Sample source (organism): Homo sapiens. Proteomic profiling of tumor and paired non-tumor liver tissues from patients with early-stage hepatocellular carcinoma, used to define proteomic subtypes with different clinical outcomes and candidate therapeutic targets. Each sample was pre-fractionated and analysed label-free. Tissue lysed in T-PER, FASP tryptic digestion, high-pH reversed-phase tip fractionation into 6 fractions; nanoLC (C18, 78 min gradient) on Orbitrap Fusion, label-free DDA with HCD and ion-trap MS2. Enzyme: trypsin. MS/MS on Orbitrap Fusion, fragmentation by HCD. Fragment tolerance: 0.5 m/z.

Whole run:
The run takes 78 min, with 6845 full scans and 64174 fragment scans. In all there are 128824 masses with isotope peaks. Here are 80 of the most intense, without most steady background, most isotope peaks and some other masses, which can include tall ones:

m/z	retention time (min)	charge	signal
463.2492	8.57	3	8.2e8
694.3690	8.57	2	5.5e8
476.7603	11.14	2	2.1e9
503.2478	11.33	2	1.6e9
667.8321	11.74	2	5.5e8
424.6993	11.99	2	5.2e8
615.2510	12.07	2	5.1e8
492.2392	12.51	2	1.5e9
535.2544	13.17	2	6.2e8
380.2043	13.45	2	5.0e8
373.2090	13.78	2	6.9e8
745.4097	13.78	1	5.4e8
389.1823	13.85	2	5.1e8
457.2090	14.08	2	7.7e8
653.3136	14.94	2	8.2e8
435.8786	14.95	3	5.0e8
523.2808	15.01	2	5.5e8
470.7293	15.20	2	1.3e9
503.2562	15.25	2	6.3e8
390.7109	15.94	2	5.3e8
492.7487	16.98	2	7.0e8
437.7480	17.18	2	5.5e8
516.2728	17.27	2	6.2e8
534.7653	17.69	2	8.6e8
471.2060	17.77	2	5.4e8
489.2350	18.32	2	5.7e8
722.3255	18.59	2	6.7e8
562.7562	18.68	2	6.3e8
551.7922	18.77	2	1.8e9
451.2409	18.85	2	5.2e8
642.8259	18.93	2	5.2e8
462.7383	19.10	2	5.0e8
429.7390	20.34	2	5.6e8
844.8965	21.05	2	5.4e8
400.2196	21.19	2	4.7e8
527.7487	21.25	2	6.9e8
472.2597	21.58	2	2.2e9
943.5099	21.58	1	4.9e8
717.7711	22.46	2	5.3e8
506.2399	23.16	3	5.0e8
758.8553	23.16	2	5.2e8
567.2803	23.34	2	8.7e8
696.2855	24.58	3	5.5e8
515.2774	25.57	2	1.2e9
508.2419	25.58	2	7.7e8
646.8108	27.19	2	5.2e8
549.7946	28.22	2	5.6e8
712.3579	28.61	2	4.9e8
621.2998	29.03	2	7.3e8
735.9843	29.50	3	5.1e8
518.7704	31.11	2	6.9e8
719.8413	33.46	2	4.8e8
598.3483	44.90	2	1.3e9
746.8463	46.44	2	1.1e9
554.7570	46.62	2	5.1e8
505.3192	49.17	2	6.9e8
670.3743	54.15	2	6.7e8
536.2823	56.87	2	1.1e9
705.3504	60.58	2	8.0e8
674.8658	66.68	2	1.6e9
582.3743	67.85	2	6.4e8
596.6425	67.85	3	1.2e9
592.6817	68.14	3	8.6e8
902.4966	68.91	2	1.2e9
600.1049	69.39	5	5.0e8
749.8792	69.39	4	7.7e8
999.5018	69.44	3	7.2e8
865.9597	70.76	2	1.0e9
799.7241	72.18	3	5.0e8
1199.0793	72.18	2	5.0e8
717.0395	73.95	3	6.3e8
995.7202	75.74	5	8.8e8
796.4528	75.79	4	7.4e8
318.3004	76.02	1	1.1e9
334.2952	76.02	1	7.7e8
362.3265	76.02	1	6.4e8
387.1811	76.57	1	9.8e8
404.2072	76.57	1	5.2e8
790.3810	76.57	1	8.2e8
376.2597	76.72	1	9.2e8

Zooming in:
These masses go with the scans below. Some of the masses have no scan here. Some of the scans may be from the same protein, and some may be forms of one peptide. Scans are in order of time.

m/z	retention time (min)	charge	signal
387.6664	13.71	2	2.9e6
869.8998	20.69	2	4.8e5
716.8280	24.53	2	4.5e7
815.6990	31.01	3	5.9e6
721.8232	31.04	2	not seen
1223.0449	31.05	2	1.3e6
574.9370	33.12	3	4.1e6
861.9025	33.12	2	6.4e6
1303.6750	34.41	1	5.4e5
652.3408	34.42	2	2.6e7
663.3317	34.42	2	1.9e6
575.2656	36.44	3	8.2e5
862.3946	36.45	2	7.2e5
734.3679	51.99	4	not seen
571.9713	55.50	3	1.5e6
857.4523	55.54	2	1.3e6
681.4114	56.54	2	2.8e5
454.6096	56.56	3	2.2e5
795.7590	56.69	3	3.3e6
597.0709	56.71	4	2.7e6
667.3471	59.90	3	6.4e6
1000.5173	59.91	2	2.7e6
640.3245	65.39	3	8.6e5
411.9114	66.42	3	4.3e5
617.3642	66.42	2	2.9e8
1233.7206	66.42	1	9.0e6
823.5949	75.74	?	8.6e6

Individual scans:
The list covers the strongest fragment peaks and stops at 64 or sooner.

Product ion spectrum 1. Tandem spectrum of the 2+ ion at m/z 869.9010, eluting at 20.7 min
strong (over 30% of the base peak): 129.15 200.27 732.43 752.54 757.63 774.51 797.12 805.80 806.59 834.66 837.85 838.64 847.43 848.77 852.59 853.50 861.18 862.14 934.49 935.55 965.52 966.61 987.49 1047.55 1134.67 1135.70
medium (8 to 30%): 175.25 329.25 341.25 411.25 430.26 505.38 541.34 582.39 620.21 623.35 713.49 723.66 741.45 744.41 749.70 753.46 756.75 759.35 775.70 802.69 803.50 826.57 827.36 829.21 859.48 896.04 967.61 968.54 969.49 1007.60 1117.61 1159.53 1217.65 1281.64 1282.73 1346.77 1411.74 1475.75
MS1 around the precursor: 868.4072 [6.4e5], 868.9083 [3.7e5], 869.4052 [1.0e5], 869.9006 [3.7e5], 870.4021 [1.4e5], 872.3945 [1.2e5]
Best hit: AKEEM[Oxidation]SLSDLNSQDR, confident
Source protein: Starch-binding domain-containing protein 1 (STBD1, O95210)
Assigned peaks:
861.18: precursor-H2O++
934.49: y8
1134.67: y10
732.43: y6
1047.55: y9
935.55: y8 13C
847.43: y7
1135.70: y10 13C
834.66: y14++
200.27: b2
329.25: b3
1217.65: b11-NH3
175.25: y1
1281.64: y11
1007.60: b9
1282.73: y11 13C
505.38: y4
1117.61: y10-NH3
430.26: a4

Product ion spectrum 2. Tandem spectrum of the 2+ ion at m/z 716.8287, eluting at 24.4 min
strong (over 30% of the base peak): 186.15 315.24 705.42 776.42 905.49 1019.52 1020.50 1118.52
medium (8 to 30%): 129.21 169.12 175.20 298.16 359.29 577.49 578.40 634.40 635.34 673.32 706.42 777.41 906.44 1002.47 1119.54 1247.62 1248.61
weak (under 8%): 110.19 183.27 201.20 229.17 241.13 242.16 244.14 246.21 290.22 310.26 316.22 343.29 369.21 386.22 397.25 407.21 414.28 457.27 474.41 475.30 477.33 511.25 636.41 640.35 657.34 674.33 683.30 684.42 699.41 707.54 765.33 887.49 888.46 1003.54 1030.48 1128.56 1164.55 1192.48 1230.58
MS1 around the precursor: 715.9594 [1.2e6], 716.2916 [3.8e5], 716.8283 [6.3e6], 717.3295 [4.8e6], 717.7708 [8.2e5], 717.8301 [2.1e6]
Best hit: GQEVNEAAC[Carbamidomethyl]DIAR, confident
Source protein: Betaine--homocysteine S-methyltransferase 1 (BHMT, Q93088)
Assigned peaks:
1019.52: y9
776.42: y7
1020.50: y9 13C
315.24: b3
186.15: b2
705.42: y6
1118.52: y10
905.49: y8
1247.62: y11
1119.54: y10 13C
777.41: y7 13C
1248.61: y11 13C
634.40: y5
169.12: b2-NH3
906.44: y8 13C
359.29: y3
298.16: b3-NH3
706.42: y6 13C
1002.47: y9-NH3
175.20: y1
635.34: y5 13C
386.22: a4
246.21: y2
474.41: y4
457.27: y4-NH3
397.25: b4-NH3
887.49: y8-H2O
414.28: b4
511.25: b5-NH3
1003.54: y9-NH3 13C
229.17: y2-NH3
657.34: b6
640.35: b6-NH3

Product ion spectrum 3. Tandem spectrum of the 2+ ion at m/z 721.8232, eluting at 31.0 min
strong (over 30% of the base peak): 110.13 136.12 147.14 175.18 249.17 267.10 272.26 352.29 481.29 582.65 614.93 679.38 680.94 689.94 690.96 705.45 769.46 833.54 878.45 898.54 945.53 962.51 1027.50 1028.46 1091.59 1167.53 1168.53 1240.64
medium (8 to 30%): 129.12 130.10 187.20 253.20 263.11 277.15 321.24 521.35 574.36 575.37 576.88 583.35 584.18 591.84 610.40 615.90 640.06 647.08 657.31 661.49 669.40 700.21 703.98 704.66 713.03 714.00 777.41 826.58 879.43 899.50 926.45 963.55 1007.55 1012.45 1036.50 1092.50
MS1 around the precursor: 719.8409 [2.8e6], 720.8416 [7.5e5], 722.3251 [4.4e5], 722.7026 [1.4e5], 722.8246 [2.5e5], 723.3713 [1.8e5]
Best hit: VDHEEWEM[Oxidation]VPR, confident
Source protein: Starch-binding domain-containing protein 1 (STBD1, O95210)
Assigned peaks:
614.93: y9++
1091.59: y8
352.29: b3
962.51: y7
481.29: b4
175.18: y1
833.54: y6
272.26: y2
110.13: Imm-H
713.03: precursor-H2O++
1092.50: y8 13C
610.40: b5
963.55: y7 13C
187.20: a2

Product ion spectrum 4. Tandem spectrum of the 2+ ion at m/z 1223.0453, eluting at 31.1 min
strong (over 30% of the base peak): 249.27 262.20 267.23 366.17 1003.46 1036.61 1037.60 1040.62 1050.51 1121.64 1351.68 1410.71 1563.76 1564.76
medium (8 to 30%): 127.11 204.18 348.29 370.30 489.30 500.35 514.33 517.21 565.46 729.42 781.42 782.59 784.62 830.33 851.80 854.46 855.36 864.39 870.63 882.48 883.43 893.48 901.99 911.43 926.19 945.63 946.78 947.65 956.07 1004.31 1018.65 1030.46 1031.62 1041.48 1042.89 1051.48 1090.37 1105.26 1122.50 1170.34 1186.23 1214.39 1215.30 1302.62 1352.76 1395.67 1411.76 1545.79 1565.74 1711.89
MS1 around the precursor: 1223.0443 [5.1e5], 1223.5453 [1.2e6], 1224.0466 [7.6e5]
Best hit: EHVPSGQFPDTEAPATSETSN[Deamidated]SR, probable
Source protein: Starch-binding domain-containing protein 1 (STBD1, O95210)
Assigned peaks:
1040.62: y20++
267.23: b2
1050.51: y10
366.17: b3
1563.76: y15
1564.76: y15 13C
1351.68: y13
1121.64: y11
249.27: b2-H2O
262.20: y2
882.48: y8 or b8
1031.62: y20-H2O++
1214.39: precursor-H2O++
1122.50: y11 13C
1352.76: y13 13C
864.39: y8-H2O or b8-H2O
565.46: y5
1051.48: y10 13C
782.59: y15++ or b15++
1545.79: b15-H2O
781.42: y7
854.46: a8
348.29: b3-H2O
1395.67: b13

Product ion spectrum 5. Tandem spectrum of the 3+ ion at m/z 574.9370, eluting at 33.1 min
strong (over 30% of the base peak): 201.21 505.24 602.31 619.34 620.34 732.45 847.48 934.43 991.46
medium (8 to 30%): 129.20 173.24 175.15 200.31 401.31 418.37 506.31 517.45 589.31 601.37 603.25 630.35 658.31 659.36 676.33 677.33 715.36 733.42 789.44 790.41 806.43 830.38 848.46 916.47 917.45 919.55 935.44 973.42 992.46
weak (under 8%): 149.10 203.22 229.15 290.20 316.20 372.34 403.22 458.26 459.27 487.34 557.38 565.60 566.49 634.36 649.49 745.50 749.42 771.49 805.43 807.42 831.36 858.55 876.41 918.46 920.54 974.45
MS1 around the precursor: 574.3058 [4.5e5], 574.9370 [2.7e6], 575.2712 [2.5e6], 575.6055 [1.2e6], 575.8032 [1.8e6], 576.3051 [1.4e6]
Compared with scan 1, the neutral mass is about 16.00 Da lighter. Shared peaks include scan 1's b2, y1, y4, y6, y7 and y8. Shifted by that mass: that scan's b9 to 991.46.
Best hit: AKEEMSLSDLNSQDR, confident
Source protein: Starch-binding domain-containing protein 1 (STBD1, O95210)
Assigned peaks:
619.34: y5
505.24: y4
991.46: b9
934.43: y8
732.45: y6
847.48: y7
602.31: y5-NH3
620.34: y5 13C
992.46: b9 13C
676.33: b6
175.15: y1
658.31: b6-H2O
917.45: y8-NH3
935.44: y8 13C
848.46: y7 13C
418.37: y3
830.38: y7-NH3
506.31: y4 13C
733.42: y6 13C
789.44: b7
715.36: y6-NH3
677.33: b6 13C
589.31: b5
603.25: y5-NH3 13C
200.31: b2
916.47: y8-H2O
659.36: b6-H2O 13C
401.31: y3-NH3
790.41: b7 13C
290.20: y2
458.26: b4
771.49: b7-H2O
876.41: b8
918.46: y8-NH3 13C
831.36: y7-NH3 13C

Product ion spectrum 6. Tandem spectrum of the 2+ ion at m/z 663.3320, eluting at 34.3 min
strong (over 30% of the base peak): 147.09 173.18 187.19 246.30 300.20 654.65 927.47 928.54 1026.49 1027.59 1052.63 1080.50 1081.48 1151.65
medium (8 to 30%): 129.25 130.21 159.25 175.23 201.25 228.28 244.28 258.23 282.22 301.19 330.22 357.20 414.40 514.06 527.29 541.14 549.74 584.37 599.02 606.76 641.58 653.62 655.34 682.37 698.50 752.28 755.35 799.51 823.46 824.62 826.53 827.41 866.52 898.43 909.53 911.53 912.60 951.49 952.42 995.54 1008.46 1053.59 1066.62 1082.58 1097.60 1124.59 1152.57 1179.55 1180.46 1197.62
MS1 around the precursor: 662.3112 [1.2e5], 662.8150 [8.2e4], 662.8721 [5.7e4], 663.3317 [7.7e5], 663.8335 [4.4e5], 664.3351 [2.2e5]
Best hit: EGIVTATEQEVK with a sodium ion in place of a proton (+21.982 Da) (unlocalised), probable
Source protein: Heat shock protein 75 kDa, mitochondrial (TRAP1, Q12931)
Assigned peaks:
927.47: y8
1080.50: b10
654.65: precursor-H2O++
1026.49: y9
1081.48: b10 13C
928.54: y8 13C
1027.59: y9 13C
147.09: y1
246.30: y2
187.19: b2
300.20: b3
599.02: y11++
1179.55: b11
130.21: y1-NH3
826.53: y7
951.49: b9
823.46: b8
1180.46: b11 13C
228.28: y2-H2O
755.35: y6
159.25: a2
824.62: b8 13C
827.41: y7 13C
909.53: y8-H2O
514.06: y9++
357.20: y3-H2O
1008.46: y9-H2O
952.42: b9 13C
282.22: b3-H2O

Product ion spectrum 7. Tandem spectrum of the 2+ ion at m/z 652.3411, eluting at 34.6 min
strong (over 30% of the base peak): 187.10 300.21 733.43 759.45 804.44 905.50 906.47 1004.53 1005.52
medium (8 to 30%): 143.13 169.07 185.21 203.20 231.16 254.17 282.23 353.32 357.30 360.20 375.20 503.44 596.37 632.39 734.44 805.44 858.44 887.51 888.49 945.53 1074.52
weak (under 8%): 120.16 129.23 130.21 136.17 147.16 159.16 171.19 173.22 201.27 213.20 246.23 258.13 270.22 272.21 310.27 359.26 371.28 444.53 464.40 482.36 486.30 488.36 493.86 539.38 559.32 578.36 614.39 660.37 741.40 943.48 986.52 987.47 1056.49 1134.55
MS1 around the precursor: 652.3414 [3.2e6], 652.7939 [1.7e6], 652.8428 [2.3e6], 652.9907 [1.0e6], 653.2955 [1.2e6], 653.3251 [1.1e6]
Relative to scan 6, this peptide measures about 21.98 Da lighter. Shared peaks include that scan's b2, b3, y1 and y2. Moved by the same mass: that scan's y6 to 733.43, y7 to 804.44, y8 to 905.50, y9 to 1004.53.
Best hit: EGIVTATEQEVK, confident
Source protein: Heat shock protein 75 kDa, mitochondrial (TRAP1, Q12931)
Assigned peaks:
905.50: y8
906.47: y8 13C
1004.53: y9
1005.52: y9 13C
804.44: y7
300.21: b3
187.10: b2
733.43: y6
357.30: y3-H2O
734.44: y6 13C
632.39: y5
503.44: y4
888.49: y8-NH3
887.51: y8-H2O
169.07: b2-H2O
375.20: y3
282.23: b3-H2O
147.16: y1
486.30: y4-NH3
482.36: b5-H2O
272.21: a3
246.23: y2
986.52: y9-H2O
159.16: a2
129.23: y1-H2O
559.32: y10++
371.28: a4
614.39: y5-H2O

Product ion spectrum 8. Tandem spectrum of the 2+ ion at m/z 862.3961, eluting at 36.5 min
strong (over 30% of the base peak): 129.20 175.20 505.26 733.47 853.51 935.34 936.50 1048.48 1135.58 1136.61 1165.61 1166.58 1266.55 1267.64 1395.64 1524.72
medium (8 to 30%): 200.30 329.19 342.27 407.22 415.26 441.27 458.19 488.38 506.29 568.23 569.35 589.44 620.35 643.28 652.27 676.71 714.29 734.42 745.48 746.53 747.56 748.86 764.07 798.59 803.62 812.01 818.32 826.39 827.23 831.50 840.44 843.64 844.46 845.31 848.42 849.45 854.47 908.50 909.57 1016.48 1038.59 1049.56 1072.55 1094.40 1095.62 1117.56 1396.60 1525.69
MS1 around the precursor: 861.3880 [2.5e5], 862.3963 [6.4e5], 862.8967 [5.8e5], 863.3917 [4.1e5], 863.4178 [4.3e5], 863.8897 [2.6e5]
Relative to scan 5, the neutral mass is about 0.99 Da heavier. The peaks in common include that scan's b2, b4, b5, y1 and y4.
Best hit: AKEEMSLSDLN[Deamidated]SQDR, probable
Source protein: Starch-binding domain-containing protein 1 (STBD1, O95210)
Assigned peaks:
1135.58: y10
935.34: y8
853.51: precursor-H2O++
1266.55: y11
1524.72: y13
1136.61: y10 13C
1395.64: y12
505.26: y4
733.47: y6
1048.48: y9
175.20: y1
1267.64: y11 13C
936.50: y8 13C
848.42: y7
589.44: b5
1525.69: y13 13C
329.19: b3
1396.60: y12 13C
506.29: y4 13C
200.30: b2
734.42: y6 13C
458.19: b4
620.35: y5
568.23: y10++
441.27: b4-NH3
1117.56: y10-H2O
849.45: y7 13C
1049.56: y9 13C

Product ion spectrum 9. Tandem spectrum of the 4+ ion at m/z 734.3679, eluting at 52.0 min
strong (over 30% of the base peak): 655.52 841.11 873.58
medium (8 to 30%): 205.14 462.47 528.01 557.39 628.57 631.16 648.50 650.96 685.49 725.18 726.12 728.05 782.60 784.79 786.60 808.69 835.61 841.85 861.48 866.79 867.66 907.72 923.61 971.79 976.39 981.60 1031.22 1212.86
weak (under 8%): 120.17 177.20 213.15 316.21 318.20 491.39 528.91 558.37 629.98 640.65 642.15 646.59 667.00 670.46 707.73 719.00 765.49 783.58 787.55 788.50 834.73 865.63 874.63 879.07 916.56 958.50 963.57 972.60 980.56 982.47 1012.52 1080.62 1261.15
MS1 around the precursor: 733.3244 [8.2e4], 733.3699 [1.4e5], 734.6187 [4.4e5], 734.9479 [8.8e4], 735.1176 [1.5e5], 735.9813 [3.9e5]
Best hit: GFLPPASEK[Carbamidomethyl]HGSWGSGLDMHTKPWVR, possible; alternatively GFLPPASEKH[Carbamidomethyl]GSWGSGLDMHTKPWVR, unlikely
The fragments leave the site open.
Source protein: Betaine--homocysteine S-methyltransferase 1 (BHMT, Q93088), if the peptide is right
Assigned peaks under the best match:
873.58: y23+++
841.11: y22+++
835.61: y14++
528.01: y8++
786.60: y6
205.14: b2
907.72: y16++
923.61: y7
976.39: y17++
557.39: y4
784.79: y20+++
808.69: y21+++
685.49: y5
462.47: y7++
879.07: y15++
670.46: b7
177.20: a2
318.20: b3
642.15: y10++
787.55: y6 13C
120.17: Imm-F

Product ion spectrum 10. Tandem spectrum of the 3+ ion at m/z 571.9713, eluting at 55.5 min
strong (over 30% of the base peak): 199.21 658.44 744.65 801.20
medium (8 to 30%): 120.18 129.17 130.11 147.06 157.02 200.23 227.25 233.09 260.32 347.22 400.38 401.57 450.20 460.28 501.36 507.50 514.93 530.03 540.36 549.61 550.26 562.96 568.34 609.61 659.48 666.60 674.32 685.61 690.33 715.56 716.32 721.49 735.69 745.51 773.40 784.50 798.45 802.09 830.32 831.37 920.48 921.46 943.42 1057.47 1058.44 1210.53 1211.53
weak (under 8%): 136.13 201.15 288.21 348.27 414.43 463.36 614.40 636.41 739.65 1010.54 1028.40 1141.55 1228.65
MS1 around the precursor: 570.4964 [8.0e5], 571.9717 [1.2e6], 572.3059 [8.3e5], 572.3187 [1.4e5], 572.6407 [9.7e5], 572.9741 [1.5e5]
Best hit: IIGVNC[Carbamidomethyl]HFDPTISLK, confident
Source protein: Betaine--homocysteine S-methyltransferase 1 (BHMT, Q93088)
Assigned peaks:
744.65: y13++
199.21: a2
658.44: y6
801.20: y14++
347.22: y3
666.60: y11++
920.48: y8
129.17: y1-H2O
659.48: y6 13C
227.25: b2
147.06: y1
1057.47: y9
568.34: b10-H2O++
921.46: y8 13C
773.40: y7
1058.44: y9 13C
120.18: Imm-F
260.32: y2
609.61: y10++
784.50: b14++
460.28: y4

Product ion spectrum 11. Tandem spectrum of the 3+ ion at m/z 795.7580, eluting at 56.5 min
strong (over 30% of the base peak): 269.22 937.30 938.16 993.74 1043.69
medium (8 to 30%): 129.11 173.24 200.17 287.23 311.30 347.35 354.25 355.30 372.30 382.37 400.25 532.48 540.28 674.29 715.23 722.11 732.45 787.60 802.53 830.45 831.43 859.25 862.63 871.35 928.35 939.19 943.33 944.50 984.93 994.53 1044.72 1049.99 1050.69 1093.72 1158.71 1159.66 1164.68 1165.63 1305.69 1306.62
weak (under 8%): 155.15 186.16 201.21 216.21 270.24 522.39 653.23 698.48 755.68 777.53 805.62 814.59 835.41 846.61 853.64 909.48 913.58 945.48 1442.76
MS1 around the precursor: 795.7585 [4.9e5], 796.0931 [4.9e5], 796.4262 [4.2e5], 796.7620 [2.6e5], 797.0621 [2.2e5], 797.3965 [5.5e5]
Best hit: AGASIIGVNC[Carbamidomethyl]HFDPTISLK[Carbamidomethyl]TVK, likely
Source protein: Betaine--homocysteine S-methyltransferase 1 (BHMT, Q93088), if the peptide is right
Assigned peaks:
993.74: y17++
937.30: y16++
1043.69: y9
269.22: b4-H2O
859.25: y14++
1044.72: y9 13C
287.23: b4
1305.69: y11
1158.71: y10
129.11: b2
732.45: y6
1093.72: y19++
372.30: a5
871.35: b17++
347.35: y3
1159.66: y10 13C
722.11: y12++
1306.62: y11 13C
200.17: b3
400.25: b5
532.48: y4 or b11-NH3++
1049.99: y18++
1442.76: y12
653.23: y11++
522.39: y9++

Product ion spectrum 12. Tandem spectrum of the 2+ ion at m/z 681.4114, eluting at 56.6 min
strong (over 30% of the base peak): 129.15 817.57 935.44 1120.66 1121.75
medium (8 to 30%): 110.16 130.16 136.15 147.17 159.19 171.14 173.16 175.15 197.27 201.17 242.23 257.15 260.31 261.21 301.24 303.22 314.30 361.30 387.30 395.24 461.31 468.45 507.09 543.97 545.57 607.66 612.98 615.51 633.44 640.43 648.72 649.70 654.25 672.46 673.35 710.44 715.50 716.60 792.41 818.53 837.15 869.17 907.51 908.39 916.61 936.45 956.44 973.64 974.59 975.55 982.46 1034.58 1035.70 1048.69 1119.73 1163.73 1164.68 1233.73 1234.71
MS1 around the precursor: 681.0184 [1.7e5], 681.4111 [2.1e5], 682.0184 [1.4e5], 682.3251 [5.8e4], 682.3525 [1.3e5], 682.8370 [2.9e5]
Best hit: KIFGVTTLDIVR, confident
Source protein: Malate dehydrogenase, mitochondrial (MDH2, P40926)
Assigned peaks:
1120.66: y10
1121.75: y10 13C
817.57: y7
973.64: y9
672.46: precursor-H2O++
1233.73: y11
615.51: y5
242.23: b2
387.30: y3
916.61: y8
175.15: y1
716.60: y6
361.30: a3

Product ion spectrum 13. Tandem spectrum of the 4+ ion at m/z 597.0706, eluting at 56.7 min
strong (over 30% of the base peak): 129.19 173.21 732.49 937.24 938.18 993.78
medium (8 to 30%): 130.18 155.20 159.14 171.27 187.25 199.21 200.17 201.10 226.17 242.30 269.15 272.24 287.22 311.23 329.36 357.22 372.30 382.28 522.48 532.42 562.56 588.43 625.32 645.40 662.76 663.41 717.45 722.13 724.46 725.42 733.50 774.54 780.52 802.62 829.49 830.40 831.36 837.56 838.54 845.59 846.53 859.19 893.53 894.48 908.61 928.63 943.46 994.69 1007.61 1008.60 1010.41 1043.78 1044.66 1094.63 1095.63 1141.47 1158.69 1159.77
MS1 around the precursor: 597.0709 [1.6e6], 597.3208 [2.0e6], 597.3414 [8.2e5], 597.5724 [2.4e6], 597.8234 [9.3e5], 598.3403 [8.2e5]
Best hit: AGASIIGVNC[Carbamidomethyl]HFDPTISLK[Carbamidomethyl]TVK, possible; alternatively AGASIIGVNC[Carbamidomethyl]HFDPTISLKTVK[Carbamidomethyl], unlikely
The fragments leave the site open.
Source protein: Betaine--homocysteine S-methyltransferase 1 (BHMT, Q93088), if the peptide is right
Assigned peaks under the best match:
937.24: y16++
732.49: y6
993.78: y17++
129.19: b2 or y1-H2O
1043.78: y9
733.50: y6 13C
845.59: y7
859.19: y14++
928.63: y8-H2O or y16-NH3++
269.15: b4-H2O
1044.66: y9 13C
522.48: y9++
200.17: b3
532.42: y4
645.40: y5
943.46: b10
287.22: b4
382.28: b5-H2O
1158.69: y10
372.30: a5
722.13: y12++
846.53: y7 13C
908.61: y15++

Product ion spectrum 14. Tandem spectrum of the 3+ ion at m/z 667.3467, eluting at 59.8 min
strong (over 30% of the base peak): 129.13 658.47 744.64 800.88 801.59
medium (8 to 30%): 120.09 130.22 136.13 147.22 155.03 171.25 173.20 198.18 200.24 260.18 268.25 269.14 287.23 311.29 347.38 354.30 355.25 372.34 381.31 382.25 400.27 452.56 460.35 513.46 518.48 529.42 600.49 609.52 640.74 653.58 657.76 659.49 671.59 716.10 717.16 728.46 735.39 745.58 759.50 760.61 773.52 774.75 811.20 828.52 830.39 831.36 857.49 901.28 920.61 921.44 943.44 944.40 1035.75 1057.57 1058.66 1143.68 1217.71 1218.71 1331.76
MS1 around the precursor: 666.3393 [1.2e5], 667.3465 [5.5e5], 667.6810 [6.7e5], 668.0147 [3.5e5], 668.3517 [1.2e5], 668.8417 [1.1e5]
Compared with scan 10, this peptide measures about 286.13 Da heavier. Recurring here: that scan's y4, y6, y7, y8, y9, y10++, y13++ and y14++. Moved by the same mass: scan 10's b2 to 513.46 (b6 here).
Best hit: AGASIIGVNC[Carbamidomethyl]HFDPTISLK, confident
Source protein: Betaine--homocysteine S-methyltransferase 1 (BHMT, Q93088)
Assigned peaks:
744.64: y13++
800.88: y14++
658.47: y6
129.13: b2
347.38: y3
269.14: b4-H2O
1057.57: y9
773.52: y7
920.61: y8
943.44: b10
260.18: y2
200.24: b3
716.10: y12++
400.27: b5
529.42: y9++
147.22: y1
382.25: b5-H2O
600.49: y10-H2O++
120.09: Imm-F
609.52: y10++
1217.71: y10
1058.66: y9 13C
901.28: y16++
857.49: y15++
1331.76: y11
287.23: b4
659.49: y6 13C
921.44: y8 13C
460.35: y4
513.46: b6
944.40: b10 13C
1218.71: y10 13C

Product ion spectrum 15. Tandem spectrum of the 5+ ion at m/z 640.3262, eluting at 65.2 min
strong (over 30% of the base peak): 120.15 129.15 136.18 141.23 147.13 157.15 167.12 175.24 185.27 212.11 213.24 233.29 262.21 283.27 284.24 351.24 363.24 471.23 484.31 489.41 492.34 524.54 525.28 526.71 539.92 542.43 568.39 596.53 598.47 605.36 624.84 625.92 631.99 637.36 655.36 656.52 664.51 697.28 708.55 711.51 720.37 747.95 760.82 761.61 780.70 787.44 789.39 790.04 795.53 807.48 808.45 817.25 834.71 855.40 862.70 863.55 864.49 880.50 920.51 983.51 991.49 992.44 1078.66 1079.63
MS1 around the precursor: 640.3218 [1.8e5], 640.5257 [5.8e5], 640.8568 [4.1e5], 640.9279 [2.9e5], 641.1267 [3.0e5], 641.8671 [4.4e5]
Best hit: no reliable match

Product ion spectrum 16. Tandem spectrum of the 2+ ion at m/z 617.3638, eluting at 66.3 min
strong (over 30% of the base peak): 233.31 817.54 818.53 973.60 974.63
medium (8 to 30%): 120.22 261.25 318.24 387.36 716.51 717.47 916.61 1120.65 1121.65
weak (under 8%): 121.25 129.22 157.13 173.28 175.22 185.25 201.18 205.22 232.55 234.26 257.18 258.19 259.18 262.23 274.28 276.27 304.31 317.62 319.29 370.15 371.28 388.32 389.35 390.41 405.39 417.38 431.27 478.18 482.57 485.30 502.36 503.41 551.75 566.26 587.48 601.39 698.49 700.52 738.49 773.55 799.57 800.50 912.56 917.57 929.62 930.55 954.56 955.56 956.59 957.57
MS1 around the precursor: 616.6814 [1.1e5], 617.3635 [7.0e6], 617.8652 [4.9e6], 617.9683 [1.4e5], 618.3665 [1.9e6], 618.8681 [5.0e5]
Against scan 12, this peptide measures about 128.10 Da lighter. Recurring here: scan 12's y1, y3, y6, y7, y8, y9 and y10.
Best hit: IFGVTTLDIVR, confident
Source protein: Malate dehydrogenase, mitochondrial (MDH2, P40926)
Assigned peaks:
973.60: y9
974.63: y9 13C
817.54: y7
233.31: a2
818.53: y7 13C
318.24: b3
120.22: Imm-F
1120.65: y10
261.25: b2
716.51: y6
387.36: y3
916.61: y8
717.47: y6 13C
175.22: y1
917.57: y8 13C
502.36: y4
389.35: a4
955.56: y9-H2O
388.32: y3 13C
274.28: y2
503.41: y4 13C

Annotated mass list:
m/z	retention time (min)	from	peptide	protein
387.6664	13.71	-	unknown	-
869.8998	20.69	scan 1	AKEEM[Oxidation]SLSDLNSQDR	STBD1
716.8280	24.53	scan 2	GQEVNEAAC[Carbamidomethyl]DIAR	BHMT
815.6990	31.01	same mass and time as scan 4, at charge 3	EHVPSGQFPDTEAPATSETSN[Deamidated]SR	STBD1
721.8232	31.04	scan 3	VDHEEWEM[Oxidation]VPR	STBD1
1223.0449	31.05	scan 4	EHVPSGQFPDTEAPATSETSN[Deamidated]SR	STBD1
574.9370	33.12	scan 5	AKEEMSLSDLNSQDR	STBD1
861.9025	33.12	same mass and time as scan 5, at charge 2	AKEEMSLSDLNSQDR	STBD1
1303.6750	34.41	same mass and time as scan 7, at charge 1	EGIVTATEQEVK	TRAP1
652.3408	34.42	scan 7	EGIVTATEQEVK	TRAP1
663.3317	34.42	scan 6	EGIVTATEQEVK + a sodium ion in place of a proton (+21.982 Da) (site open)	TRAP1
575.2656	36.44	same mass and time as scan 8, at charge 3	AKEEMSLSDLN[Deamidated]SQDR	STBD1
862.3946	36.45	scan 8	AKEEMSLSDLN[Deamidated]SQDR	STBD1
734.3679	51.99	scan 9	GFLPPASEK[Carbamidomethyl]HGSWGSGLDMHTKPWVR (uncertain)	BHMT, if the peptide is right
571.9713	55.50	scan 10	IIGVNC[Carbamidomethyl]HFDPTISLK	BHMT
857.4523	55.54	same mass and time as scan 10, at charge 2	IIGVNC[Carbamidomethyl]HFDPTISLK	BHMT
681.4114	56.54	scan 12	KIFGVTTLDIVR	MDH2
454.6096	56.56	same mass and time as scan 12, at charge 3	KIFGVTTLDIVR	MDH2
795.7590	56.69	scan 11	AGASIIGVNC[Carbamidomethyl]HFDPTISLK[Carbamidomethyl]TVK (uncertain)	BHMT, if the peptide is right
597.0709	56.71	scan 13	AGASIIGVNC[Carbamidomethyl]HFDPTISLK[Carbamidomethyl]TVK (uncertain)	BHMT, if the peptide is right
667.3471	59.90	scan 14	AGASIIGVNC[Carbamidomethyl]HFDPTISLK	BHMT
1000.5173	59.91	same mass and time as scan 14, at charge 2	AGASIIGVNC[Carbamidomethyl]HFDPTISLK	BHMT
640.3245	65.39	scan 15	unknown	-
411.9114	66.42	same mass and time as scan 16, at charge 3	IFGVTTLDIVR	MDH2
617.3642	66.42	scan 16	IFGVTTLDIVR	MDH2
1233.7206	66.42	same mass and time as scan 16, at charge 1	IFGVTTLDIVR	MDH2
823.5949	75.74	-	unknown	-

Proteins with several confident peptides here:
- Scans 1, 3, 4, 5 and 8: 3 peptides of Starch-binding domain-containing protein 1 (STBD1, O95210). These scans cover residues 113-135 and 183-208 of its 358 residues.
- Scans 2, 10 and 14: 3 peptides of Betaine--homocysteine S-methyltransferase 1 (BHMT, Q93088). These scans cover residues 96-108 and 208-226 of its 406 residues. Scans 9, 11 and 13 may belong here too.
- Scans 12 and 16: 2 peptides of Malate dehydrogenase, mitochondrial (MDH2, P40926). These scans cover residues 165-176 of its 338 residues.